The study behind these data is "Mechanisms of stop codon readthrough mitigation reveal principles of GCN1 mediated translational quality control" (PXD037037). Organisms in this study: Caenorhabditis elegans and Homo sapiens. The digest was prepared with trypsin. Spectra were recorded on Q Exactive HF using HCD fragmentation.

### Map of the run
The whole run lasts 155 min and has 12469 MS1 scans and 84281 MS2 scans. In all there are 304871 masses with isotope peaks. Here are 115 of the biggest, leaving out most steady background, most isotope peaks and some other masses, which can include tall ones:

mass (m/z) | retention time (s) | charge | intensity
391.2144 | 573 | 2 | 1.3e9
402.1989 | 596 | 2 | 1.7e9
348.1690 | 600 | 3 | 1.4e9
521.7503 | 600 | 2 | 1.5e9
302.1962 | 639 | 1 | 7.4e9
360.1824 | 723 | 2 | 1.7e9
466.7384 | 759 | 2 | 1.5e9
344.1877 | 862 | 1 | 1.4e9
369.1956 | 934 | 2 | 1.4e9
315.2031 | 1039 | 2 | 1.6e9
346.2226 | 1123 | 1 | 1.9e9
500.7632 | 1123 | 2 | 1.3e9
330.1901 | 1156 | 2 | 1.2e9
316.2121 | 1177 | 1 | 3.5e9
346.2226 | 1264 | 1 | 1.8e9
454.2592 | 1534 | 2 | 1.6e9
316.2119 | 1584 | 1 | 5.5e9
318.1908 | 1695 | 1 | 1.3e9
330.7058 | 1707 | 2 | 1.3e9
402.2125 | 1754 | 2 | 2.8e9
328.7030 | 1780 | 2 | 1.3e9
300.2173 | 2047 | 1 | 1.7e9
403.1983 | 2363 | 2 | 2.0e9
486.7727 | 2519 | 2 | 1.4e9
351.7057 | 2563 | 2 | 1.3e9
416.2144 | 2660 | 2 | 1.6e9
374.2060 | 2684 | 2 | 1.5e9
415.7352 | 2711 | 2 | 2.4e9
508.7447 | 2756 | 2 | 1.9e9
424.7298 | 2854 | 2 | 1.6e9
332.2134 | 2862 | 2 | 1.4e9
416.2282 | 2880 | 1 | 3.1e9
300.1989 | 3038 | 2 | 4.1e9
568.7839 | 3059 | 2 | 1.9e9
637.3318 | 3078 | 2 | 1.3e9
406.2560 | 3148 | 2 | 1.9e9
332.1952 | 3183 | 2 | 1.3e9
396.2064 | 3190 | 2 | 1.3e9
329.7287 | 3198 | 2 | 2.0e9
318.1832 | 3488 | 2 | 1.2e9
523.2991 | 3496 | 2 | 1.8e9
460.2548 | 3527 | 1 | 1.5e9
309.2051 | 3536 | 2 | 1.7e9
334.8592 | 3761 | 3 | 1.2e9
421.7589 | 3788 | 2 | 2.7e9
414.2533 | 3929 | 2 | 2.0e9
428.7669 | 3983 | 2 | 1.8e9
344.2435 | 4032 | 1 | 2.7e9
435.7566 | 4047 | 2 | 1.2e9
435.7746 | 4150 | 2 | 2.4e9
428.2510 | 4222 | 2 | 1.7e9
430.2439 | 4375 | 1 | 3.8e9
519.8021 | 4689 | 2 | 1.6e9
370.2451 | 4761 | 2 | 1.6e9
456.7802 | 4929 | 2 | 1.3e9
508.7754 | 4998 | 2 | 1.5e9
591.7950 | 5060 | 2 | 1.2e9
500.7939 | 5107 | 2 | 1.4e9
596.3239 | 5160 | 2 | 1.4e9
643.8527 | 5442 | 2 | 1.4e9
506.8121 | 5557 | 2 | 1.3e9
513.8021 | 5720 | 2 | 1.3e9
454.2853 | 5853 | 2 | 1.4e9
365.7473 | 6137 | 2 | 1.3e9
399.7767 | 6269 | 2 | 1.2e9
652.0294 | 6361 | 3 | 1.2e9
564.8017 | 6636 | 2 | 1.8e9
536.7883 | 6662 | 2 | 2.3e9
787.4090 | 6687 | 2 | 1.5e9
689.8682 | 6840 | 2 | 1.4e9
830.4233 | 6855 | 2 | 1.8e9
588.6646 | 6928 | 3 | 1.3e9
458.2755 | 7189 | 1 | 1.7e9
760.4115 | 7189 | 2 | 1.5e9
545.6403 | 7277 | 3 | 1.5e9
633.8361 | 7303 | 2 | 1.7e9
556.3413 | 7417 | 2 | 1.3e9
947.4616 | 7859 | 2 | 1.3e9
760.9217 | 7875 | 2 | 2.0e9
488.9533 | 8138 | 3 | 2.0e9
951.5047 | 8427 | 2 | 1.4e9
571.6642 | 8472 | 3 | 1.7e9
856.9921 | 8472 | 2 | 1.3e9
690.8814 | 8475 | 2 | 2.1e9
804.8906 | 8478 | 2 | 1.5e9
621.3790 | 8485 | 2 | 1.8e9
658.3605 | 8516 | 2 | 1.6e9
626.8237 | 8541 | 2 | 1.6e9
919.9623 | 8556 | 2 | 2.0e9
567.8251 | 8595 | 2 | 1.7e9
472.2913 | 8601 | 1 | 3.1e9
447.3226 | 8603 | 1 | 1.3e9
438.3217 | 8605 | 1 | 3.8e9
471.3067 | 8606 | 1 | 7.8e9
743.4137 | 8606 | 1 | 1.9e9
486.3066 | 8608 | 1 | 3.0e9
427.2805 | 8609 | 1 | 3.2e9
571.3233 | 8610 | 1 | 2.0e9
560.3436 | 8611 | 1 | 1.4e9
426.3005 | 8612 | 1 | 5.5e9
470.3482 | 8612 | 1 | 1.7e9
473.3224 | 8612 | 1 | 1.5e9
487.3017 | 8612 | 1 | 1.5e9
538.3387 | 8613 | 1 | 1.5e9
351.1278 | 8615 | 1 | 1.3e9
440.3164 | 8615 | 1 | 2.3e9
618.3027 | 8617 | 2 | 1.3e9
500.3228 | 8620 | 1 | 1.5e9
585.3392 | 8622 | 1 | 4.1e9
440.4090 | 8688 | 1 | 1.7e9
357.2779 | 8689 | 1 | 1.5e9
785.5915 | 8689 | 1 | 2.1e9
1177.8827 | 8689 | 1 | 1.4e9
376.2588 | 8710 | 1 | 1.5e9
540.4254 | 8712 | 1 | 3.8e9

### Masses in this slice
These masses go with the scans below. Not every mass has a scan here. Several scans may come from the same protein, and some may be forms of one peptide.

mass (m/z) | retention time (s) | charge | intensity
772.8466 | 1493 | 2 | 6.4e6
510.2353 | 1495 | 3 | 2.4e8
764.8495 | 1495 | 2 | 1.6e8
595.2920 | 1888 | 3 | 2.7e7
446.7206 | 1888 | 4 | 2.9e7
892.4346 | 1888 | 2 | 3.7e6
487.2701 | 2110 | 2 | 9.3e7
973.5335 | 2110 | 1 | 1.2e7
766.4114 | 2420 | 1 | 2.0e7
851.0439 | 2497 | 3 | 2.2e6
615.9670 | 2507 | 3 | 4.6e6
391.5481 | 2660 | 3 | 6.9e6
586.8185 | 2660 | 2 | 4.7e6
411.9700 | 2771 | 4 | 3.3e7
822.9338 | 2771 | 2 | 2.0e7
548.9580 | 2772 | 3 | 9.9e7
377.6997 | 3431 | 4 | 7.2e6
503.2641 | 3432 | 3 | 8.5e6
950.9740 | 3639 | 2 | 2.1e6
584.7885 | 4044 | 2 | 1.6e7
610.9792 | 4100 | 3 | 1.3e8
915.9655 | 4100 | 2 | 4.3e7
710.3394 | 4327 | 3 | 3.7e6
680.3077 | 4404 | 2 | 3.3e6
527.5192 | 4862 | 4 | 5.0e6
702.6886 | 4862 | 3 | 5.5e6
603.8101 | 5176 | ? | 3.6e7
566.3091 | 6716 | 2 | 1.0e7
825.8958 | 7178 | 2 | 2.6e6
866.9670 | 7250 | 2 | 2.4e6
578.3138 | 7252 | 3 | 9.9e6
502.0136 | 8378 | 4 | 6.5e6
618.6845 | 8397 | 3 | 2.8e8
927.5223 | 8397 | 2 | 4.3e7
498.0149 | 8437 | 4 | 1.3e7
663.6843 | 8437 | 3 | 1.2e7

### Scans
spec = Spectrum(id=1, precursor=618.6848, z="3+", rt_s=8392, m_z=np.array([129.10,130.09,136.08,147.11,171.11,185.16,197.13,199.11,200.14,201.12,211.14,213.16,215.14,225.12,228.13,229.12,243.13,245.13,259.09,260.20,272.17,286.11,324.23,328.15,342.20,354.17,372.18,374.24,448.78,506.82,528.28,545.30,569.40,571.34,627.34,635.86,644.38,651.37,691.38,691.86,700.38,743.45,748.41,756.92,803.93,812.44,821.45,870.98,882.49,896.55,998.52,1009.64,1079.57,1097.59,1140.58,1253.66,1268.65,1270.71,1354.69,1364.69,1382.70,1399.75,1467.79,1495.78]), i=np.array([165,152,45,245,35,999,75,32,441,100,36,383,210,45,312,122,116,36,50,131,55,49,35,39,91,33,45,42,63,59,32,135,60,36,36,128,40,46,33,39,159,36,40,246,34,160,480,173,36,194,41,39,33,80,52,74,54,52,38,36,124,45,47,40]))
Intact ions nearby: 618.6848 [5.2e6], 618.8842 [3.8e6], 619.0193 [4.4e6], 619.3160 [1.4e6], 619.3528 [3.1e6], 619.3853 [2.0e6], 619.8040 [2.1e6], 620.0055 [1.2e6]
Peptide: IVELEEELRVVGNNLK
Probability: 0.99
Protein: Tropomyosin isoforms a/b/d/f (lev-11, Q22866)
Peaks accounted for: 129.10 y1-18; 130.09 y1-17; 147.11 y1; 185.16 a2; 200.14 int(NL-28); 201.12 int(VE-28); 213.16 b2; 215.14 int(EL-28); 225.12 int(EL-18); 228.13 int(NL); 229.12 int(VE); 243.13 int(EL); 259.09 int(EE); 260.20 y2; 286.11 int(GNN); 342.20 b3; 354.17 int(ELE-18); 372.18 int(ELE); 374.24 y3; 506.82 y9^2+; 528.28 y5-17; 545.30 y5; 571.34 y10^2+; 635.86 y11^2+; 644.38 y6; 691.38 y12-18^2+; 691.86 y12-17^2+; 700.38 y12^2+; 743.45 y7; 748.41 y13-17^2+; 756.92 y13^2+; 812.44 y14-18^2+; 821.45 y14^2+; 870.98 y15^2+; 1270.71 y11; 1399.75 y12

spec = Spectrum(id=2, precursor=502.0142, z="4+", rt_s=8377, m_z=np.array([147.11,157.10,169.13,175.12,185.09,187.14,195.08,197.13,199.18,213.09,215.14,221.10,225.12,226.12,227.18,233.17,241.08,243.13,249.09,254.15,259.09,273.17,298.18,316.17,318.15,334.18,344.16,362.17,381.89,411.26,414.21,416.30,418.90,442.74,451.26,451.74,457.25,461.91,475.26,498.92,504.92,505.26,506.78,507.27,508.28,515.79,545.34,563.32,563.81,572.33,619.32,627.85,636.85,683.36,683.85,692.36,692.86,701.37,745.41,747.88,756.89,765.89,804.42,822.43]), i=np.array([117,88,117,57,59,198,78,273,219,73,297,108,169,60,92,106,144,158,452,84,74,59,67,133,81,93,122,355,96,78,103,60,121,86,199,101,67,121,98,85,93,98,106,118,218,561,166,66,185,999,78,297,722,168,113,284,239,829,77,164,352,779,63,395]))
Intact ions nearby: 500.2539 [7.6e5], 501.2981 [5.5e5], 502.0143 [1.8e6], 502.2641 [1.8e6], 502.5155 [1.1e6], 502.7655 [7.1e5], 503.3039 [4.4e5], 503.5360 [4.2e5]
Peptide: M[Oxidation]TLLEEELERAEERLK
Probability: 0.99
Protein: Tropomyosin isoforms a/b/d/f (lev-11, Q22866)
Peaks accounted for: 147.11 y1; 185.09 b2-64; 187.14 int(TL-28); 197.13 int(TL-18); 199.18 int(LL-28); 215.14 int(TL); 221.10 a2; 225.12 int(LE-18); 227.18 int(LL); 241.08 int(EE-18); 243.13 int(LE); 249.09 b2; 259.09 int(EE); 273.17 y4^2+; 298.18 b3-64; 334.18 a3; 344.16 b3-18; 362.17 b3; 381.89 y9^3+; 411.26 b4-64; 416.30 y3; 451.26 y7^2+; 457.25 b4-18; 475.26 b4; 506.78 y8-18^2+; 507.27 y8-17^2+; 515.79 y8^2+; 545.34 y4; 563.32 y9-18^2+; 563.81 y9-17^2+; 572.33 y9^2+; 627.85 y10-18^2+; 636.85 y10^2+; 692.36 y11-18^2+; 692.86 y11-17^2+; 701.37 y11^2+; 745.41 y6; 756.89 y12-18^2+; 765.89 y12^2+; 822.43 y13^2+

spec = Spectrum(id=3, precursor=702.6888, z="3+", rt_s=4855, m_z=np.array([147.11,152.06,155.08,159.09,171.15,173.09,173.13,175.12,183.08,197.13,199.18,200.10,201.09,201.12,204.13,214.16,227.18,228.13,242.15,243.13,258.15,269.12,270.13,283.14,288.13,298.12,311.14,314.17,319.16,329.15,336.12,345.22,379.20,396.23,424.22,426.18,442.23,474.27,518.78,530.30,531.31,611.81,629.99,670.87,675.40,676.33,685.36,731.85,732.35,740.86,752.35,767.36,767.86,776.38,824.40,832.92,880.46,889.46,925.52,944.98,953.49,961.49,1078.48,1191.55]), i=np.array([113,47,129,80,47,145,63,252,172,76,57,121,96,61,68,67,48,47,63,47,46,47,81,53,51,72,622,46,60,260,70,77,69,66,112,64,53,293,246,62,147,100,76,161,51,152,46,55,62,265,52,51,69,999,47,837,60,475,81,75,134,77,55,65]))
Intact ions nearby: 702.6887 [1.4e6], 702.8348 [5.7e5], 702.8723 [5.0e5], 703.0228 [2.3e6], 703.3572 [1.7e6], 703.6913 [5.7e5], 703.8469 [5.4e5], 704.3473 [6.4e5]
Peptide: EAQLLAEEADRKYDEVAR
Probability: 0.99
Protein: Tropomyosin isoforms a/b/d/f (lev-11, Q22866)
Peaks accounted for: 173.09 a2; 175.12 y1; 183.08 b2-18; 199.18 int(LL-28); 200.10 int(AQ); 201.09 b2; 214.16 int(QL-28); 227.18 int(LL); 242.15 int(QL); 311.14 b3-18; 314.17 int(LAE); 329.15 b3; 345.22 y3; 424.22 b4-18; 442.23 b4; 474.27 y4; 518.78 y8^2+; 611.81 y10^2+; 676.33 y11^2+; 731.85 y12-18^2+; 732.35 y12-17^2+; 740.86 y12^2+; 752.35 y6; 767.36 y13-18^2+; 767.86 y13-17^2+; 776.38 y13^2+; 824.40 y14-17^2+; 832.92 y14^2+; 880.46 y7; 889.46 y15^2+; 944.98 y16-17^2+; 953.49 y16^2+

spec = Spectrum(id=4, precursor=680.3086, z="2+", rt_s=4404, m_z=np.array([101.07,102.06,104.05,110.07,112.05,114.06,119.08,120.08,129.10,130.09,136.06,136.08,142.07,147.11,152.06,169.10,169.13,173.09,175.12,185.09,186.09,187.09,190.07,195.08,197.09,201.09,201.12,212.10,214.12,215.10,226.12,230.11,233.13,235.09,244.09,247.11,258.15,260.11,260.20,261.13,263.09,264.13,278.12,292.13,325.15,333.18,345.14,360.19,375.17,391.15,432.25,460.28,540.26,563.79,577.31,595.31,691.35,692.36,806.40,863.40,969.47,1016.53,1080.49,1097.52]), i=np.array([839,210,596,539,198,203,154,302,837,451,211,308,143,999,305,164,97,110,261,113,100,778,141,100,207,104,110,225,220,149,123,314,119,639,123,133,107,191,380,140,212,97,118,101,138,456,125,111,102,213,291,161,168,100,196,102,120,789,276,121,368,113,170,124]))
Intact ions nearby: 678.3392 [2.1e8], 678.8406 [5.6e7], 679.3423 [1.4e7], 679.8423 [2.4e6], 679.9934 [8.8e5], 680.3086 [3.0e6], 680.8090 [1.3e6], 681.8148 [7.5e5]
Peptide: MMQYNPYVGEK
Probability: 0.99
Protein: Large ribosomal subunit protein bL32m (mrpl-32, Q04907)
Peaks accounted for: 101.07 immonium Q; 102.06 immonium E; 104.05 immonium M; 129.10 y1-18; 130.09 y1-17; 136.08 immonium Y; 147.11 y1; 235.09 a2; 258.15 y2-18; 263.09 b2; 333.18 y3; 360.19 int(PYV); 375.17 int(YNP); 391.15 b3; 432.25 y4; 540.26 y9-18^2+; 595.31 y5; 692.36 y6; 806.40 y7; 969.47 y8; 1080.49 y9-17; 1097.52 y9

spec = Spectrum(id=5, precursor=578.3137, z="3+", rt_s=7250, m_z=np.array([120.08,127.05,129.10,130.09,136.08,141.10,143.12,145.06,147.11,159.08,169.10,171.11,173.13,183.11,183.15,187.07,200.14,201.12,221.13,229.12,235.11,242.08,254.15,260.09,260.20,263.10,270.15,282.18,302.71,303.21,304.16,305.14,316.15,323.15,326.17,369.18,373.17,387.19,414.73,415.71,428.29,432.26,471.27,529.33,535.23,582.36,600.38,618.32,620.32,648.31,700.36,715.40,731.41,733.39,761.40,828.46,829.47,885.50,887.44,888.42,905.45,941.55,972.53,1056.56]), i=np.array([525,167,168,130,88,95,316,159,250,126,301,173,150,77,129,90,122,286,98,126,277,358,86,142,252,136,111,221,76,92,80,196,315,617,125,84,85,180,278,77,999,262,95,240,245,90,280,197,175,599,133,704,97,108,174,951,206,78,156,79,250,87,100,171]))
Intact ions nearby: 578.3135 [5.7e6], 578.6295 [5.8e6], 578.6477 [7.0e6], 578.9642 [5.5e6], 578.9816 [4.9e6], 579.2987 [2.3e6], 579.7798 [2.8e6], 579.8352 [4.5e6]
Peptide: NAHPDLLSGLDATPALK
Probability: 0.99
Protein: Teneurin-m (CELE_Y106G6G.4, Q9XWA9)
Peaks accounted for: 127.05 int(SG-18); 129.10 y1-18; 130.09 y1-17; 141.10 int(PA-28); 143.12 int(GL-28); 145.06 int(SG); 147.11 y1; 159.08 int(DA-28); 169.10 int(PA); 171.11 int(GL); 173.13 int(LS-28); 183.11 int(LS-18); 187.07 int(DA); 201.12 int(LS); 229.12 int(DL); 260.20 y2; 270.15 int(ATP); 282.18 int(PAL); 305.14 b3-18; 316.15 b6-17^2+; 323.15 b3; 326.17 int(PDL); 373.17 int(SGLD); 415.71 b8-18^2+; 428.29 y4; 529.33 y5; 535.23 b5; 582.36 y6-18; 600.38 y6; 620.32 a6; 648.31 b6; 715.40 y7; 761.40 b7; 885.50 y9; 887.44 b9-18; 888.42 b9-17; 905.45 b9; 972.53 y10

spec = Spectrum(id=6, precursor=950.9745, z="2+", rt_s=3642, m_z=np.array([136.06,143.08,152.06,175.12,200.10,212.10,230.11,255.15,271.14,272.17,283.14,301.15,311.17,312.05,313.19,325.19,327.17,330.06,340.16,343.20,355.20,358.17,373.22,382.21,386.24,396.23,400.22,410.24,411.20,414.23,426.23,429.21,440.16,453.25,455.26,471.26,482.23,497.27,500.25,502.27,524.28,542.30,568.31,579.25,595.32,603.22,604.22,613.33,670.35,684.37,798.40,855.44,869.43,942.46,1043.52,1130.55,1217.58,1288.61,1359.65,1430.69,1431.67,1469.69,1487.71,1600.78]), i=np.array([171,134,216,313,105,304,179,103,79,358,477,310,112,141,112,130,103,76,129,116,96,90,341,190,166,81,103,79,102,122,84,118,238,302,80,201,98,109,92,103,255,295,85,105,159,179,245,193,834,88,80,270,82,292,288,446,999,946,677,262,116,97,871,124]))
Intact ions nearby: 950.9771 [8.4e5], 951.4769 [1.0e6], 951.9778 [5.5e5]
Peptide: AASALGAAASSTSGQPAETPR
Probability: 0.99
Protein: Receptor expression-enhancing protein (CELE_F56B3.6, O45108)
Peaks accounted for: 143.08 b2; 175.12 y1; 200.10 int(GAA); 212.10 b3-18; 230.11 b3; 255.15 y2-17; 271.14 int(GAAA); 272.17 y2; 283.14 b4-18; 301.15 b4; 313.19 int(ALGA); 343.20 int(ASAL); 373.22 y3; 386.24 a5; 396.23 b5-18; 414.23 b5; 453.25 b6-18; 471.26 b6; 502.27 y4; 524.28 b7-18; 542.30 b7; 595.32 b8-18; 613.33 b8; 670.35 y6; 684.37 b9; 798.40 y7; 855.44 y8; 942.46 y9; 1043.52 y10; 1130.55 y11; 1217.58 y12; 1288.61 y13; 1359.65 y14; 1430.69 y15; 1469.69 y16-18; 1487.71 y16; 1600.78 y17

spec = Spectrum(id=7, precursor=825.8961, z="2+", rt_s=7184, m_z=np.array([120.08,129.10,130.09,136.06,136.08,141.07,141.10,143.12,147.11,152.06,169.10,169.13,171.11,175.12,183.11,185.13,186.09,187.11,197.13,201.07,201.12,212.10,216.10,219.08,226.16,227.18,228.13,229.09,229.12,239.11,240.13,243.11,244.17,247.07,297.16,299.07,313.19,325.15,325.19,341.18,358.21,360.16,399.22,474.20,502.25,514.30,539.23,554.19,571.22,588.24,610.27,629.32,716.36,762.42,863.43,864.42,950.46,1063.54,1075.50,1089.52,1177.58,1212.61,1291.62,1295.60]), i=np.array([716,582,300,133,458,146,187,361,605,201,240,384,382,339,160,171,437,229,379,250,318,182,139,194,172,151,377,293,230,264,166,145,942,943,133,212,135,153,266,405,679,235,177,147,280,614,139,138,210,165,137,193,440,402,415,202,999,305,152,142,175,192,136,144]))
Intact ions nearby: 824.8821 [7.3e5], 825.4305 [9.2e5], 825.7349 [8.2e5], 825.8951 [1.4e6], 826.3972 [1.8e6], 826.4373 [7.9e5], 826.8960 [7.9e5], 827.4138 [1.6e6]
Peptide: MDLNNLSFSDGVNPK
Probability: 0.99
Protein: Teneurin-m (CELE_Y106G6G.4, Q9XWA9)
Peaks accounted for: 120.08 immonium F; 129.10 y1-18; 130.09 y1-17; 147.11 y1; 183.11 int(LS-18); 201.12 int(LS); 212.10 int(NP); 219.08 a2; 226.16 y2-18; 228.13 int(LN); 229.09 int(NN); 229.12 int(DL); 244.17 y2; 247.07 b2; 341.18 y3-17; 358.21 y3; 360.16 b3; 474.20 b4; 514.30 y5; 571.22 b5-17; 588.24 b5; 629.32 y6; 716.36 y7; 863.43 y8; 950.46 y9; 1063.54 y10; 1177.58 y11; 1291.62 y12

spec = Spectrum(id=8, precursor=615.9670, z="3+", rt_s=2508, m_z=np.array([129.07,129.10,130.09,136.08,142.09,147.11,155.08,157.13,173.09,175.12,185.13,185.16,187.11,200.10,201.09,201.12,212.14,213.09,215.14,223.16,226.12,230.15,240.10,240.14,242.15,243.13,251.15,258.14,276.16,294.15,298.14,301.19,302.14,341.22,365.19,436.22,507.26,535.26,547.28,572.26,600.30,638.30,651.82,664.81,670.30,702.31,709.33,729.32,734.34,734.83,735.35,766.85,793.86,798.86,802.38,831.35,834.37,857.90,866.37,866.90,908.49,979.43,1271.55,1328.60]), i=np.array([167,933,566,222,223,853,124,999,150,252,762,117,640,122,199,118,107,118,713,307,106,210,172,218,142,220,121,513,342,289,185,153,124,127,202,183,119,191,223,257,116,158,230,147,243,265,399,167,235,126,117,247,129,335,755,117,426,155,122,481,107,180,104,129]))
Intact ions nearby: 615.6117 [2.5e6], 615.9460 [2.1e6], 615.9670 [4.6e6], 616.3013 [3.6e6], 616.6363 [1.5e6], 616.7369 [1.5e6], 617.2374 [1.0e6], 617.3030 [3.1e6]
Peptide: IEK[Carboxymethyl]DNALDRADAAEEK
Probability: 0.40
Protein: Tropomyosin isoforms a/b/d/f (lev-11, Q22866), if the peptide is right
Peaks accounted for: 129.10 y1-18; 130.09 y1-17; 147.11 y1; 215.14 a2; 243.13 b2; 258.14 y2-18; 276.16 y2; 436.22 y8-18^2+; 535.26 y14^3+; 547.28 y5; 651.82 y12^2+; 709.33 y13^2+; 793.86 y14-17^2+; 802.38 y14^2+; 857.90 y15-18^2+; 866.90 y15^2+

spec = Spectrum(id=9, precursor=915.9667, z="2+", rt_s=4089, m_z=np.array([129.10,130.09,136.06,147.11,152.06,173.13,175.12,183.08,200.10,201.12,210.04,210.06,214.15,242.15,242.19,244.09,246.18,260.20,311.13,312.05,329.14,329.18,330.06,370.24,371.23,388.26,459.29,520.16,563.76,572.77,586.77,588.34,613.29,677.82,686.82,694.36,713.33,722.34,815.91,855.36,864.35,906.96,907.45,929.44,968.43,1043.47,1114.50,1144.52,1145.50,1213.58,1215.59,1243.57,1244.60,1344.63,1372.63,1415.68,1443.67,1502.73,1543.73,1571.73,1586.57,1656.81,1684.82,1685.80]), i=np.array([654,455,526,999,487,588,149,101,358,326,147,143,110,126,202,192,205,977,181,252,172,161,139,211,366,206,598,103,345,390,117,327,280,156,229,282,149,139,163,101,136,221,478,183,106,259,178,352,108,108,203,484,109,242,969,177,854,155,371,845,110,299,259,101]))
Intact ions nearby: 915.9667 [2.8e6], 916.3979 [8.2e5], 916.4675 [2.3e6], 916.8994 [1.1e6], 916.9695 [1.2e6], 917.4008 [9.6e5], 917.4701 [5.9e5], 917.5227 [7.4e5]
Peptide: SLQDEERANTVEAQLK
Probability: 0.99
Protein: Tropomyosin isoforms a/b/d/f (lev-11, Q22866)
Peaks accounted for: 129.10 y1-18; 130.09 y1-17; 147.11 y1; 173.13 a2; 200.10 int(AQ); 201.12 b2; 214.15 int(LQ-28); 242.15 int(LQ); 242.19 y2-18; 244.09 int(QD); 260.20 y2; 311.13 int(EAQ-18); 329.14 int(EAQ); 329.18 b3; 370.24 y3-18; 371.23 y3-17; 388.26 y3; 459.29 y4; 563.76 b10-18^2+; 572.77 b10^2+; 588.34 y5; 613.29 b11-18^2+; 677.82 b12-18^2+; 686.82 b12^2+; 694.36 y12^2+; 713.33 b13-18^2+; 722.34 b13^2+; 815.91 y14^2+; 906.96 prec-18^2+; 907.45 prec-17^2+; 929.44 b8; 1043.47 b9; 1144.52 b10; 1372.63 b12; 1415.68 a13; 1443.67 b13; 1502.73 y13; 1543.73 a14; 1571.73 b14; 1656.81 a15; 1684.82 b15

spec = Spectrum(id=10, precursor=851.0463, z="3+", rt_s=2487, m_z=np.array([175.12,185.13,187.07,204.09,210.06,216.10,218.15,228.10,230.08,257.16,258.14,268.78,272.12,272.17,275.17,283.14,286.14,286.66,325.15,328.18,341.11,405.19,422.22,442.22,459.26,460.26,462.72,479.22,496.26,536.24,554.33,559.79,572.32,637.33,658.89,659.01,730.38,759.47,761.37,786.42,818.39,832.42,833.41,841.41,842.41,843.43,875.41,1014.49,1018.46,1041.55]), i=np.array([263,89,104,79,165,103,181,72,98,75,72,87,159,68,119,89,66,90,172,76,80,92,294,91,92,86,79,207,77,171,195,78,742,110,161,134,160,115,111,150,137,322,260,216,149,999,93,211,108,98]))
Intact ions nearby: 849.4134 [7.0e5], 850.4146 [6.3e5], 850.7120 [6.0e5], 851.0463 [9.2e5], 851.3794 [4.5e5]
Peptide: unidentified

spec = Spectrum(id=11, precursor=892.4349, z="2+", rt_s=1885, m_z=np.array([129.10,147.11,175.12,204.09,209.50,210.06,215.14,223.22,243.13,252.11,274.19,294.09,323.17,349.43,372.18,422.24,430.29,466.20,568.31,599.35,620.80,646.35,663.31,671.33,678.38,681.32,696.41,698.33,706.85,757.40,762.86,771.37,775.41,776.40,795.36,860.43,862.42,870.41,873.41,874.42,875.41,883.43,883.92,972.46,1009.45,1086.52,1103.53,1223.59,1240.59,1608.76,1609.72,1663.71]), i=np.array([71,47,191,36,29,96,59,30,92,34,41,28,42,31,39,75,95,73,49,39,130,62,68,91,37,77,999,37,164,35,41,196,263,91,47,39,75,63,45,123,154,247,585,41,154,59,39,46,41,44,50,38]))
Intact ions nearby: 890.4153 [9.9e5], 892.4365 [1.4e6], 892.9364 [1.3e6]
Peptide: LEEATHNVDESERVR
Probability: 0.99
Protein: Tropomyosin isoforms a/b/d/f (lev-11, Q22866)
Peaks accounted for: 175.12 y1; 215.14 a2; 243.13 b2; 274.19 y2; 372.18 b3; 430.29 y3; 466.20 int(HNVD); 620.80 y10^2+; 646.35 y5; 663.31 b6-18; 671.33 y11^2+; 681.32 b6; 698.33 y12-17^2+; 706.85 y12^2+; 757.40 y6-18; 762.86 y13-17^2+; 771.37 y13^2+; 775.41 y6; 795.36 b7; 873.41 y7-17; 883.43 prec-18^2+; 883.92 prec-17^2+; 972.46 y8-17; 1009.45 b9; 1086.52 y9-17; 1103.53 y9; 1223.59 y10-17; 1240.59 y10; 1609.72 b14

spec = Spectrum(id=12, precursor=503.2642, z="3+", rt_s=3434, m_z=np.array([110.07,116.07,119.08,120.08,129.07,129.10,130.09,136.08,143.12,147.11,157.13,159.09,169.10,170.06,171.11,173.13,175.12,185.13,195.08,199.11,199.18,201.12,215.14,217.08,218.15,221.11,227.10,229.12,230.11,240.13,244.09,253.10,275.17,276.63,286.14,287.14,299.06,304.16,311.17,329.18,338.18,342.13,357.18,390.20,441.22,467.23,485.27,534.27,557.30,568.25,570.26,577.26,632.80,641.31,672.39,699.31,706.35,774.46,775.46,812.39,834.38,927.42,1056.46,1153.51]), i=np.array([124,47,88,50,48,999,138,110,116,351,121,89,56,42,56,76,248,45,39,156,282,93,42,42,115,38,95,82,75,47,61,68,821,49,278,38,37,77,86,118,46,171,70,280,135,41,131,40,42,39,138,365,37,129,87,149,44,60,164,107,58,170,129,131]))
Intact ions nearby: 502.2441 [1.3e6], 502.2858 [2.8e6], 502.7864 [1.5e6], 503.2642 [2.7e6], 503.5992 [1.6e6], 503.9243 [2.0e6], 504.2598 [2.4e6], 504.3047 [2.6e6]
Peptide: LIKPEDLEEHER
Probability: 0.99
Protein: Bestrophin homolog 14 (best-14, Q19978)
Peaks accounted for: 110.07 immonium H; 175.12 y1; 199.18 a2; 218.15 b4-17^2+; 221.11 y3^2+; 276.63 y4-18^2+; 287.14 y2-17; 304.16 y2; 342.13 int(PED); 441.22 y3; 568.25 y9-18^2+; 570.26 y4; 577.26 y9^2+; 632.80 y10-17^2+; 641.31 y10^2+; 699.31 y5; 812.39 y6; 927.42 y7; 1056.46 y8; 1153.51 y9

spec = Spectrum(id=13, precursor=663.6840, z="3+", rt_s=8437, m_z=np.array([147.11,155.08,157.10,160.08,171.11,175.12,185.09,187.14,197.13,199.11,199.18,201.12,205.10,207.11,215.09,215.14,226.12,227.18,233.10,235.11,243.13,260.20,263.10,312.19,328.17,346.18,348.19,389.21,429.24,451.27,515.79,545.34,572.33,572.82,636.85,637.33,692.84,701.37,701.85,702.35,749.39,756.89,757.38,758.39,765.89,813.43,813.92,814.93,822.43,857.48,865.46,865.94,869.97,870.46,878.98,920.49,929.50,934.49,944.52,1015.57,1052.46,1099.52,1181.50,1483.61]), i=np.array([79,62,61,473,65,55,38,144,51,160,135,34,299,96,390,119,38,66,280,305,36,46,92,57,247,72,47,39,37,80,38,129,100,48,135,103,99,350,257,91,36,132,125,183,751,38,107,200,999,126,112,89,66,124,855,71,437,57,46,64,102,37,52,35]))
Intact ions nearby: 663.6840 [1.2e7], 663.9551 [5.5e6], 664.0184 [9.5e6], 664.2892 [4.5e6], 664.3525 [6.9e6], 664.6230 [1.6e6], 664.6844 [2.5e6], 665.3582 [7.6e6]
Relative to scan 2, this peptide measures about 16.00 Da lighter. Recurring here: scan 2's y4, y7^2+, y8^2+, y9^2+, y10^2+, y11^2+, y12^2+ and y13^2+. Moved by the same mass: that scan's b2 to 233.10, b3 to 346.18.
Peptide: MTLLEEELERAEERLK
Probability: 0.99
Protein: Tropomyosin isoforms a/b/d/f (lev-11, Q22866)
Peaks accounted for: 147.11 y1; 187.14 int(TL-28); 197.13 int(TL-18); 199.18 int(LL-28); 205.10 a2; 215.09 b2-18; 215.14 int(TL); 227.18 int(LL); 233.10 b2; 243.13 int(LE); 260.20 y2; 328.17 b3-18; 346.18 b3; 451.27 y7^2+; 515.79 y8^2+; 545.34 y4; 572.33 y9^2+; 636.85 y10^2+; 701.37 y11^2+; 756.89 y12-18^2+; 757.38 y12-17^2+; 765.89 y12^2+; 813.43 y13-18^2+; 813.92 y13-17^2+; 822.43 y13^2+; 869.97 y14-18^2+; 870.46 y14-17^2+; 878.98 y14^2+; 920.49 y15-18^2+; 929.50 y15^2+

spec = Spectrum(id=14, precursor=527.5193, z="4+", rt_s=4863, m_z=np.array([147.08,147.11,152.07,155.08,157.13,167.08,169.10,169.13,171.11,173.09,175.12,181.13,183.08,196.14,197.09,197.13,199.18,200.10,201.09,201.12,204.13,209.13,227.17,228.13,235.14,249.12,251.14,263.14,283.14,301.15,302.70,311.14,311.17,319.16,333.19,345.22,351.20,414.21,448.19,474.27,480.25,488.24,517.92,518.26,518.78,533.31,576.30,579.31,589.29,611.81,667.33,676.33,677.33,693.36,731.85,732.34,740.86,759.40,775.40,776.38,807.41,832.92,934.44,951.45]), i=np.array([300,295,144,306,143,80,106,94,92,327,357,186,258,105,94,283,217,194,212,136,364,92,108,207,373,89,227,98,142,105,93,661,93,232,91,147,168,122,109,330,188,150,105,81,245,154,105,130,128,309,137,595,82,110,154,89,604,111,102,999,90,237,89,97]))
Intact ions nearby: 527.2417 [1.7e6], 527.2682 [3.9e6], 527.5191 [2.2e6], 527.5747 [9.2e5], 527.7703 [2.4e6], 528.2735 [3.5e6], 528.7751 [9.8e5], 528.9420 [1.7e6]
Peptide: EAQLLAEEADRKYDEVAR with an M+1 precursor
Probability: 0.99
Protein: Tropomyosin isoforms a/b/d/f (lev-11, Q22866)
Peaks accounted for: 171.11 int(VA); 173.09 a2; 175.12 y1; 183.08 b2-18; 199.18 int(LL-28); 200.10 int(AQ); 201.09 b2; 227.17 int(LL); 301.15 a3; 311.14 b3-18; 345.22 y3; 474.27 y4; 517.92 y13^3+; 518.78 y8^2+; 576.30 y9^2+; 589.29 y5; 611.81 y10^2+; 667.33 y11-18^2+; 676.33 y11^2+; 731.85 y12-18^2+; 732.34 y12-17^2+; 740.86 y12^2+; 759.40 b13^2+; 776.38 y13^2+; 832.92 y14^2+

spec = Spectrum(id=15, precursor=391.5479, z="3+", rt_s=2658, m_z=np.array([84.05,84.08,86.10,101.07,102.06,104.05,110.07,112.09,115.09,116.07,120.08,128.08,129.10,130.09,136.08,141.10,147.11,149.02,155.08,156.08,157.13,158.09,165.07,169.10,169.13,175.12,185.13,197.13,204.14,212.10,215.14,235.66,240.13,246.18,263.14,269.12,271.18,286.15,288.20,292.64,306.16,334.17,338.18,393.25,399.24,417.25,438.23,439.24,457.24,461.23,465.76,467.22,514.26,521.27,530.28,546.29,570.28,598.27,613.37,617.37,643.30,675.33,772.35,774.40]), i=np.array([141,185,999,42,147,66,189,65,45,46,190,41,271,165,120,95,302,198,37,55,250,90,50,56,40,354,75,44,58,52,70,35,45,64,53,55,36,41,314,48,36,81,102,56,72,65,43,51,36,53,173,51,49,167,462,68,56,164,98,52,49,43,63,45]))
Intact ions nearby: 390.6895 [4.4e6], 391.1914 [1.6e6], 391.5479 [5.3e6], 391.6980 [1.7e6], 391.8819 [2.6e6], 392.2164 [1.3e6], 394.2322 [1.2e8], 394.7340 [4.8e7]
Peptide: LERVEEELR
Probability: 0.99
Protein: Tropomyosin isoforms a/b/d/f (lev-11, Q22866)
Peaks accounted for: 84.05 immonium E-18; 86.10 immonium L/I; 102.06 immonium E; 112.09 immonium R-17; 158.09 y1-17; 175.12 y1; 215.14 a2; 271.18 y2-17; 288.20 y2; 399.24 b3; 417.25 y3; 457.24 y7-17^2+; 465.76 y7^2+; 514.26 int(ERVE); 521.27 y8-18^2+; 530.28 y8^2+; 546.29 y4; 675.33 y5; 774.40 y6

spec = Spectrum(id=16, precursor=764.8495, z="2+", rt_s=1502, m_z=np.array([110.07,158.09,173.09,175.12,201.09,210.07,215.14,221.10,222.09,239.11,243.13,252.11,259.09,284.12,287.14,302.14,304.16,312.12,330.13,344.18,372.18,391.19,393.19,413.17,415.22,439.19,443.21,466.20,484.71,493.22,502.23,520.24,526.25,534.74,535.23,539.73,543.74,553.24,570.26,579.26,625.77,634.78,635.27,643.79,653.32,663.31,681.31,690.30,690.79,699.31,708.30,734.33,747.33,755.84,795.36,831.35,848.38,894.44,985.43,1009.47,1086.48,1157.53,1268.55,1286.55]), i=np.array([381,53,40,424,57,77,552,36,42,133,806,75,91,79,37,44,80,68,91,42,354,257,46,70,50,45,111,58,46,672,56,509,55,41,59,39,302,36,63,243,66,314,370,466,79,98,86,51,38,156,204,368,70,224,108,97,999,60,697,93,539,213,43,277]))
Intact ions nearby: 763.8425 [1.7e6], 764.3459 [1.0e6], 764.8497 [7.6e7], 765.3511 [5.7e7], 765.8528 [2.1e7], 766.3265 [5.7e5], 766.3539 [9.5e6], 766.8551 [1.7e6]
Compared with scan 11, the neutral mass is about 255.17 Da lighter. The peaks in common include that scan's b2, b3, b6, b7 and y1. Shifted by that mass, divided by the ion's charge: that scan's y6 to 520.24 (y4 here), y10 to 985.43 (y8 here), y10^2+ to 493.22 (y8^2+ here), y11^2+ to 543.74 (y9^2+ here), y12^2+ to 579.26 (y10^2+ here).
Peptide: LEEATHNVDESER
Probability: 0.99
Protein: Tropomyosin isoforms a/b/d/f (lev-11, Q22866)
Peaks accounted for: 110.07 immonium H; 158.09 y1-17; 173.09 int(AT); 175.12 y1; 201.09 int(EA); 215.14 a2; 221.10 int(TH-18); 239.11 int(TH); 243.13 b2; 252.11 int(HN); 259.09 int(EE); 284.12 int(EAT-18); 287.14 y2-17; 302.14 int(EAT); 304.16 y2; 312.12 int(EEA-18); 330.13 int(EEA); 344.18 a3; 372.18 b3; 391.19 y3; 415.22 a4; 439.19 int(EATH); 443.21 b4; 466.20 int(HNVD); 484.71 y8-17^2+; 493.22 y8^2+; 502.23 y4-18; 520.24 y4; 526.25 b5-18; 534.74 y9-18^2+; 535.23 y9-17^2+; 543.74 y9^2+; 570.26 y10-18^2+; 579.26 y10^2+; 634.78 y11-18^2+; 635.27 y5; 643.79 y11^2+; 653.32 a6; 663.31 b6-18; 681.31 b6; 699.31 y12-18^2+; 708.30 y12^2+; 734.33 y6; 755.84 prec-18^2+; 795.36 b7; 831.35 y7-17; 848.38 y7; 894.44 b8; 985.43 y8; 1086.48 y9; 1157.53 y10; 1268.55 y11-18; 1286.55 y11

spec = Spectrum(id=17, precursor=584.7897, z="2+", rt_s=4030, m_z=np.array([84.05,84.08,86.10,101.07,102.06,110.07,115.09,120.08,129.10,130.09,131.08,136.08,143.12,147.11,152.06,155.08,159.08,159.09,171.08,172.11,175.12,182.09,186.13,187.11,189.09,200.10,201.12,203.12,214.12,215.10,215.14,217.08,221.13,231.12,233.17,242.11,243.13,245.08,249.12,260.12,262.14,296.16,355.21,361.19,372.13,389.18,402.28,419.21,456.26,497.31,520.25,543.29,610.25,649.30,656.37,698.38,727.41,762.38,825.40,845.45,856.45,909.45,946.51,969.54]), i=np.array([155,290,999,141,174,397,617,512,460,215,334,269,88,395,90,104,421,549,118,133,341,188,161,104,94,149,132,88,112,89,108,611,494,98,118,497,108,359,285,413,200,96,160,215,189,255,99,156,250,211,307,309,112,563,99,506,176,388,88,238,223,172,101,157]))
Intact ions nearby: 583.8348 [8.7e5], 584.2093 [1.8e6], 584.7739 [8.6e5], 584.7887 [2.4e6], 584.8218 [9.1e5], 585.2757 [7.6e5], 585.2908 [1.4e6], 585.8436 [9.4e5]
Peptide: SATFIETPM[Oxidation]R
Probability: 0.99
Protein: Alternative N-terminal open reading frame of ZYX-1 (azyx-1, A0A9J5HVW4)
Peaks accounted for: 84.05 immonium E-18; 86.10 immonium L/I; 102.06 immonium E; 120.08 immonium F; 131.08 a2; 159.08 b2; 175.12 y1; 242.11 b3-18; 260.12 b3; 355.21 y3-64; 389.18 b4-18; 419.21 y3; 456.26 y4-64; 520.25 y4; 649.30 y5; 698.38 y6-64; 762.38 y6; 845.45 y7-64; 909.45 y7; 946.51 y8-64

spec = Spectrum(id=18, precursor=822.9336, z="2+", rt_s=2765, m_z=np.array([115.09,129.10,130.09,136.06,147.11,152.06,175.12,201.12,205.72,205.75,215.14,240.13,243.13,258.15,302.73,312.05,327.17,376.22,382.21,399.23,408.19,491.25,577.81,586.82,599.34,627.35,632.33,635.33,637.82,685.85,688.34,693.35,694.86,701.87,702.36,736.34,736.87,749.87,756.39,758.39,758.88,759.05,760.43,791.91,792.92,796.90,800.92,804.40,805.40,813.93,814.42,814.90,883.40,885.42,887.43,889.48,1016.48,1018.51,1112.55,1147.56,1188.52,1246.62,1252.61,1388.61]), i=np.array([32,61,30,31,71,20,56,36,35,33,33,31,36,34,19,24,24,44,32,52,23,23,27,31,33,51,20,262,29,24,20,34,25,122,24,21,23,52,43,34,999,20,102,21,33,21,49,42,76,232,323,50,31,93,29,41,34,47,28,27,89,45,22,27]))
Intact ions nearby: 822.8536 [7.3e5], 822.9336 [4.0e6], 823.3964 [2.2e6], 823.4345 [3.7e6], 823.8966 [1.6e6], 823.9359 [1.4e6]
Relative to scan 15, this peptide measures about 472.23 Da heavier. The peaks in common include scan 15's b3. Moved by the same mass: that scan's y2 to 760.43 (y6 here), y3 to 889.48 (y7 here), y4 to 1018.51 (y8 here), y5 to 1147.56 (y9 here), y6 to 1246.62 (y10 here).
Peptide: LERVEEELRDTQK
Probability: 0.99
Protein: Tropomyosin isoforms a/b/d/f (lev-11, Q22866)
Peaks accounted for: 129.10 y1-18; 130.09 y1-17; 147.11 y1; 215.14 a2; 243.13 b2; 258.15 y2-17; 376.22 y3; 382.21 b3-17; 399.23 b3; 491.25 y4; 577.81 b9^2+; 627.35 b5; 635.33 b10^2+; 685.85 b11^2+; 693.35 y11-17^2+; 701.87 y11^2+; 749.87 b12^2+; 756.39 b6; 760.43 y6; 813.93 prec-18^2+; 814.42 prec-17^2+; 885.42 b7; 889.48 y7; 1018.51 y8; 1147.56 y9; 1246.62 y10; 1252.61 b10-17

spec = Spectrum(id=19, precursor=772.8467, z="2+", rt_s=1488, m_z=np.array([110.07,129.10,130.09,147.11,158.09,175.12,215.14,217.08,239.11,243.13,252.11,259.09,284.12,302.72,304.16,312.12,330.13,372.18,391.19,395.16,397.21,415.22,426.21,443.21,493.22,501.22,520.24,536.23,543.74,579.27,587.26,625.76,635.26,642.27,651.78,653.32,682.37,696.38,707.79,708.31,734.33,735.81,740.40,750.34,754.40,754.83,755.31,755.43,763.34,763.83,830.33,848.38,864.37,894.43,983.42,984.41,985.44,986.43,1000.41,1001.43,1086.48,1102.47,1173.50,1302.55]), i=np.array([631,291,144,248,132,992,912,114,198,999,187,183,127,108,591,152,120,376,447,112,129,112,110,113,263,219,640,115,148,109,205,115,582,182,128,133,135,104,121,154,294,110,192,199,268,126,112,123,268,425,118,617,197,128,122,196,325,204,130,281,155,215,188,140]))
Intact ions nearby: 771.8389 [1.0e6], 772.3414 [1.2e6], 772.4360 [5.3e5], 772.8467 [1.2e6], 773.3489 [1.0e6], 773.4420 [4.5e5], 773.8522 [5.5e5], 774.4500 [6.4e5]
Relative to scan 16, the neutral mass is about 15.99 Da heavier. Shared peaks include scan 16's b4, y1, y2, y3, y4, y5, y6 and y7. Moved by the same mass, divided by the ion's charge: scan 16's y8 to 1001.43, y8^2+ to 501.22, y9 to 1102.47, y10 to 1173.50, y10^2+ to 587.26.
Peptide: LEEATH[Oxidation]NVDESER
Probability: 0.75
Protein: Tropomyosin isoforms a/b/d/f (lev-11, Q22866), if the peptide is right
Peaks accounted for: 110.07 immonium H; 158.09 y1-17; 175.12 y1; 215.14 a2; 217.08 int(ES); 243.13 b2; 259.09 int(EE); 304.16 y2; 312.12 int(EEA-18); 330.13 int(EEA); 372.18 b3; 391.19 y3; 415.22 a4; 443.21 b4; 501.22 y8^2+; 520.24 y4; 587.26 y10^2+; 635.26 y5; 651.78 y11^2+; 707.79 y12-17^2+; 734.33 y6; 763.83 prec-18^2+; 848.38 y7; 983.42 y8-18; 984.41 y8-17; 1001.43 y8; 1102.47 y9; 1173.50 y10; 1302.55 y11

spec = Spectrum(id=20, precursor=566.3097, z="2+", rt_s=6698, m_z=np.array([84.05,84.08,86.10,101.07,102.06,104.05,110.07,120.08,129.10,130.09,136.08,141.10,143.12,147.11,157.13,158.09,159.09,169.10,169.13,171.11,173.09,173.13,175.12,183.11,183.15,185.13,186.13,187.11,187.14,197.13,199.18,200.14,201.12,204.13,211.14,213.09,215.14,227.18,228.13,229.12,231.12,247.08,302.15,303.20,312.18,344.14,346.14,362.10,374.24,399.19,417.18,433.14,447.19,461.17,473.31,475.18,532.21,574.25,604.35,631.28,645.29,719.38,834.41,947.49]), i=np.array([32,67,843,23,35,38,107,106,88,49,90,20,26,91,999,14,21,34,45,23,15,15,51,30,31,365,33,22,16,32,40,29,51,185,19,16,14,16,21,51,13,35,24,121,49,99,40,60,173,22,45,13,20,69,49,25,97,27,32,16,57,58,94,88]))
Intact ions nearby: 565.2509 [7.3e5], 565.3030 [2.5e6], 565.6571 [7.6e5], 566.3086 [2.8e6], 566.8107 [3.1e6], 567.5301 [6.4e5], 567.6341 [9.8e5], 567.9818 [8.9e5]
Peptide: AILDDMVAVGK
Probability: 0.99
Protein: Long-chain-fatty-acid--CoA ligase (acs-13, V6CLI5)
Peaks accounted for: 84.08 immonium K-17; 86.10 immonium L/I; 104.05 immonium M; 129.10 y1-18; 130.09 y1-17; 143.12 int(VA-28); 147.11 y1; 157.13 a2; 171.11 int(VA); 185.13 b2; 187.11 y2-17; 199.18 int(IL-28); 201.12 int(LD-28); 204.13 y2; 227.18 int(IL); 228.13 int(AVG); 229.12 int(LD); 231.12 int(MV); 247.08 int(DM); 302.15 int(MVA); 303.20 y3; 344.14 int(LDD); 346.14 int(DMV); 362.10 int(DDM); 374.24 y4; 417.18 int(DMVA); 461.17 int(DDMV); 473.31 y5; 475.18 int(LDDM); 604.35 y6; 719.38 y7; 834.41 y8; 947.49 y9

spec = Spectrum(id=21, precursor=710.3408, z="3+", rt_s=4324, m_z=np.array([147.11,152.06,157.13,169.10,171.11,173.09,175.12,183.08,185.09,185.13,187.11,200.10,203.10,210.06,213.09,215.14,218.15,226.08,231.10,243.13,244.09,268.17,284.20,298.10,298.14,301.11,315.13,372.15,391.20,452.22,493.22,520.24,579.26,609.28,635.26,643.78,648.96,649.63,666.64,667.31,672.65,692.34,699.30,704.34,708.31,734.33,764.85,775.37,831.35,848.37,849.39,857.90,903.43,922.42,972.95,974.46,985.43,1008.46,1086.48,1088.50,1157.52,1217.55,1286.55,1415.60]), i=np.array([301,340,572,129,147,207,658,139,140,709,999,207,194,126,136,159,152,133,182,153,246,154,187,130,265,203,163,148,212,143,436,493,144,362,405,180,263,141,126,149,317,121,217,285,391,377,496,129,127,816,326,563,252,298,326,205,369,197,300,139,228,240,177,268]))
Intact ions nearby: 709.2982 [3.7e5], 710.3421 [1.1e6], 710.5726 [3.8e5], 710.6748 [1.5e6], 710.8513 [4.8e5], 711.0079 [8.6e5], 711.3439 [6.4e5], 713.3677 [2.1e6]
Against scan 16, the neutral mass is about 600.32 Da heavier. The peaks in common include that scan's y8, y8^2+, y9, y10, y10^2+, y11, y11^2+ and y12^2+.
Peptide: IATEK[Carboxymethyl]LEEATHNVDESER
Probability: 0.75
Protein: Tropomyosin isoforms a/b/d/f (lev-11, Q22866), if the peptide is right
Peaks accounted for: 157.13 a2; 173.09 int(AT); 175.12 y1; 185.13 b2; 203.10 int(TE-28); 213.09 int(TE-18); 215.14 int(LE-28); 231.10 int(TE); 243.13 int(LE); 268.17 b3-18; 391.20 y3; 493.22 y8^2+; 520.24 y4; 579.26 y10^2+; 635.26 y5; 643.78 y11^2+; 648.96 y16^3+; 672.65 y17^3+; 699.30 y12-18^2+; 704.34 prec-18^3+; 708.31 y12^2+; 734.33 y6; 764.85 y13^2+; 831.35 y7-17; 848.37 y7; 849.39 y14-17^2+; 857.90 y14^2+; 922.42 y15^2+; 972.95 y16^2+; 985.43 y8; 1008.46 y17^2+; 1086.48 y9; 1157.52 y10; 1286.55 y11; 1415.60 y12

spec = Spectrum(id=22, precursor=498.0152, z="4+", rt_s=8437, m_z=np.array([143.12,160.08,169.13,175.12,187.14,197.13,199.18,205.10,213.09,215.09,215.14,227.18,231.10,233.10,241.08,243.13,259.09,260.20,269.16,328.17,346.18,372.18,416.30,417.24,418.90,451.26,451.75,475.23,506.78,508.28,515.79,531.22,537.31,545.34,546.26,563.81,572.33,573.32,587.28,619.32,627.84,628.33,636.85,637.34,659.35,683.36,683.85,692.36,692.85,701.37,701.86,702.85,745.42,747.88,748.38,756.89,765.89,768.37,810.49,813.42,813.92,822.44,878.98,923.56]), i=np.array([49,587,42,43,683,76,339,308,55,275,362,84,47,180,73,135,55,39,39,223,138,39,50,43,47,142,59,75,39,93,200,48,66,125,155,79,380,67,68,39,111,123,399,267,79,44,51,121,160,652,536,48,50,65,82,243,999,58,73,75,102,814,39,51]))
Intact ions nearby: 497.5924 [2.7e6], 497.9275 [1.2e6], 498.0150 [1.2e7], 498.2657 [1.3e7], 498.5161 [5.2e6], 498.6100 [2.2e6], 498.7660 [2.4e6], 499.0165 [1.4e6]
Same neutral mass as scan 13, at another charge and at about the same time. Shared peaks include scan 13's y7^2+, y8^2+, y9^2+, y10^2+, y11^2+, y12^2+, y13^2+ and y14^2+.
Peptide: MTLLEEELERAEERLK
Probability: 0.99
Protein: Tropomyosin isoforms a/b/d/f (lev-11, Q22866)
Peaks accounted for: 187.14 int(TL-28); 197.13 int(TL-18); 199.18 int(LL-28); 205.10 a2; 215.09 b2-18; 215.14 int(TL); 227.18 int(LL); 231.10 int(EE-28); 233.10 b2; 241.08 int(EE-18); 243.13 int(LE); 259.09 int(EE); 260.20 y2; 328.17 b3-18; 346.18 b3; 372.18 int(LEE); 416.30 y3; 451.26 y7^2+; 506.78 y8-18^2+; 515.79 y8^2+; 545.34 y4; 572.33 y9^2+; 627.84 y10-18^2+; 628.33 y10-17^2+; 636.85 y10^2+; 692.36 y11-18^2+; 692.85 y11-17^2+; 701.37 y11^2+; 745.42 y6; 756.89 y12-18^2+; 765.89 y12^2+; 813.42 y13-18^2+; 813.92 y13-17^2+; 822.44 y13^2+; 878.98 y14^2+

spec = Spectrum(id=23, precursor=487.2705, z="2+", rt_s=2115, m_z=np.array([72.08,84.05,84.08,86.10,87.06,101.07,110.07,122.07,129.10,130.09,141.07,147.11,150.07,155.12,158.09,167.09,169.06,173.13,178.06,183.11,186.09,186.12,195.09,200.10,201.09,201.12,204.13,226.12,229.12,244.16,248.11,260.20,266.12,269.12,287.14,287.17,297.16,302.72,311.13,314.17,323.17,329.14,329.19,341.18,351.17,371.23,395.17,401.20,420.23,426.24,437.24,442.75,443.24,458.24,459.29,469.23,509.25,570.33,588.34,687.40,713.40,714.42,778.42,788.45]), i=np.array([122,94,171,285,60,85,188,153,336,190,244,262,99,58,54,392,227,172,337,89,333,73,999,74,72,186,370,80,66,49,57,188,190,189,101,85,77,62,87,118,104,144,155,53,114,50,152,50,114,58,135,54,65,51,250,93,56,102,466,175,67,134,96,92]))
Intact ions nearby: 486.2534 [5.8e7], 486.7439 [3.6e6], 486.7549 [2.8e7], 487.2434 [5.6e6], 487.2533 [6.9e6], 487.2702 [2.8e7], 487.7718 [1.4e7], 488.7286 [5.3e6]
Relative to scan 9, the neutral mass is about 857.39 Da lighter. Shared peaks include scan 9's y1, y2, y4 and y5.
Peptide: ANTVEAQLK
Probability: 0.99
Protein: Tropomyosin isoforms a/b/d/f (lev-11, Q22866)
Peaks accounted for: 72.08 immonium V; 84.05 immonium E-18; 84.08 immonium K-17; 86.10 immonium L/I; 87.06 immonium N; 101.07 immonium Q; 129.10 y1-18; 130.09 y1-17; 147.11 y1; 158.09 a2; 169.06 b2-17; 186.09 b2; 260.20 y2; 269.12 b3-18; 287.14 b3; 311.13 int(EAQ-18); 329.14 int(EAQ); 371.23 y3-17; 401.20 int(TVEA); 442.75 y8-18^2+; 443.24 y8-17^2+; 459.29 y4; 570.33 y5-18; 588.34 y5; 687.40 y6; 788.45 y7

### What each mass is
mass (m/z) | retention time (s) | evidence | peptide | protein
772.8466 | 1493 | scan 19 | LEEATH[Oxidation]NVDESER (uncertain) | lev-11, if the peptide is right
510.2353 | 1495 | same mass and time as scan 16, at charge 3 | LEEATHNVDESER | lev-11
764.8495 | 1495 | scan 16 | LEEATHNVDESER | lev-11
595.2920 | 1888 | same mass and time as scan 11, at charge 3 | LEEATHNVDESERVR | lev-11
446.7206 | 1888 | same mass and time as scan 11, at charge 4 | LEEATHNVDESERVR | lev-11
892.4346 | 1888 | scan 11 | LEEATHNVDESERVR | lev-11
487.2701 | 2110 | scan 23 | ANTVEAQLK | lev-11
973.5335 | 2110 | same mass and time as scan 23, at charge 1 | ANTVEAQLK | lev-11
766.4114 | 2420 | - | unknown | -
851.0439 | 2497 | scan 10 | unknown | -
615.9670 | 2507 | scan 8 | IEK[Carboxymethyl]DNALDRADAAEEK (only a guess) | lev-11, if the peptide is right
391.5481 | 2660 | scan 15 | LERVEEELR | lev-11
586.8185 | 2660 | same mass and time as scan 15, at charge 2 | LERVEEELR | lev-11
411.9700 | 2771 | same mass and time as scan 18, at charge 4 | LERVEEELRDTQK | lev-11
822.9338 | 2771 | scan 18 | LERVEEELRDTQK | lev-11
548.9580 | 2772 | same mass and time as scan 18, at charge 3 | LERVEEELRDTQK | lev-11
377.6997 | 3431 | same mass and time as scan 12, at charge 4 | LIKPEDLEEHER | best-14
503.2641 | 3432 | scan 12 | LIKPEDLEEHER | best-14
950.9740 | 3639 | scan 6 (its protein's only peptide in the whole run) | AASALGAAASSTSGQPAETPR | Receptor expression-enhancing protein (O45108) (rests on one peptide)
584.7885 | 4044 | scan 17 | SATFIETPM[Oxidation]R | azyx-1
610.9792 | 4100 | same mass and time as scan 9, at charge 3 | SLQDEERANTVEAQLK | lev-11
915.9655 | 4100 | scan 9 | SLQDEERANTVEAQLK | lev-11
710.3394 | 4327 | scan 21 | IATEK[Carboxymethyl]LEEATHNVDESER (uncertain) | lev-11, if the peptide is right
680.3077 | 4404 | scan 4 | MMQYNPYVGEK | mrpl-32
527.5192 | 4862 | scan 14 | EAQLLAEEADRKYDEVAR with an M+1 precursor | lev-11
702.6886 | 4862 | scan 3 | EAQLLAEEADRKYDEVAR | lev-11
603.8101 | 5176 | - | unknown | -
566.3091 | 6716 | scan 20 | AILDDMVAVGK | acs-13
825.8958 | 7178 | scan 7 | MDLNNLSFSDGVNPK | Teneurin-m (Q9XWA9)
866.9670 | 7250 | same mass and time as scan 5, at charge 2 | NAHPDLLSGLDATPALK | Teneurin-m (Q9XWA9)
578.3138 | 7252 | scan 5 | NAHPDLLSGLDATPALK | Teneurin-m (Q9XWA9)
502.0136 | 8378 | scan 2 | M[Oxidation]TLLEEELERAEERLK | lev-11
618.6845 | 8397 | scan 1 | IVELEEELRVVGNNLK | lev-11
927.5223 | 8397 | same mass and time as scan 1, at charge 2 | IVELEEELRVVGNNLK | lev-11
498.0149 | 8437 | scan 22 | MTLLEEELERAEERLK | lev-11
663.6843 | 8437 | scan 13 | MTLLEEELERAEERLK | lev-11

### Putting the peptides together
- Scans 1, 2, 3, 9, 11, 13, 14, 15, 16, 18, 22 and 23: 9 peptides of Tropomyosin isoforms a/b/d/f (lev-11, Q22866). These scans cover residues 36-48, 92-107, 113-127, 134-167 and 190-205 of its 284 residues. Scans 8, 19 and 21 may belong here too.
- Scans 5 and 7: 2 peptides of Teneurin-m (CELE_Y106G6G.4, Q9XWA9). These scans cover residues 30-46 and 61-75 of its 315 residues.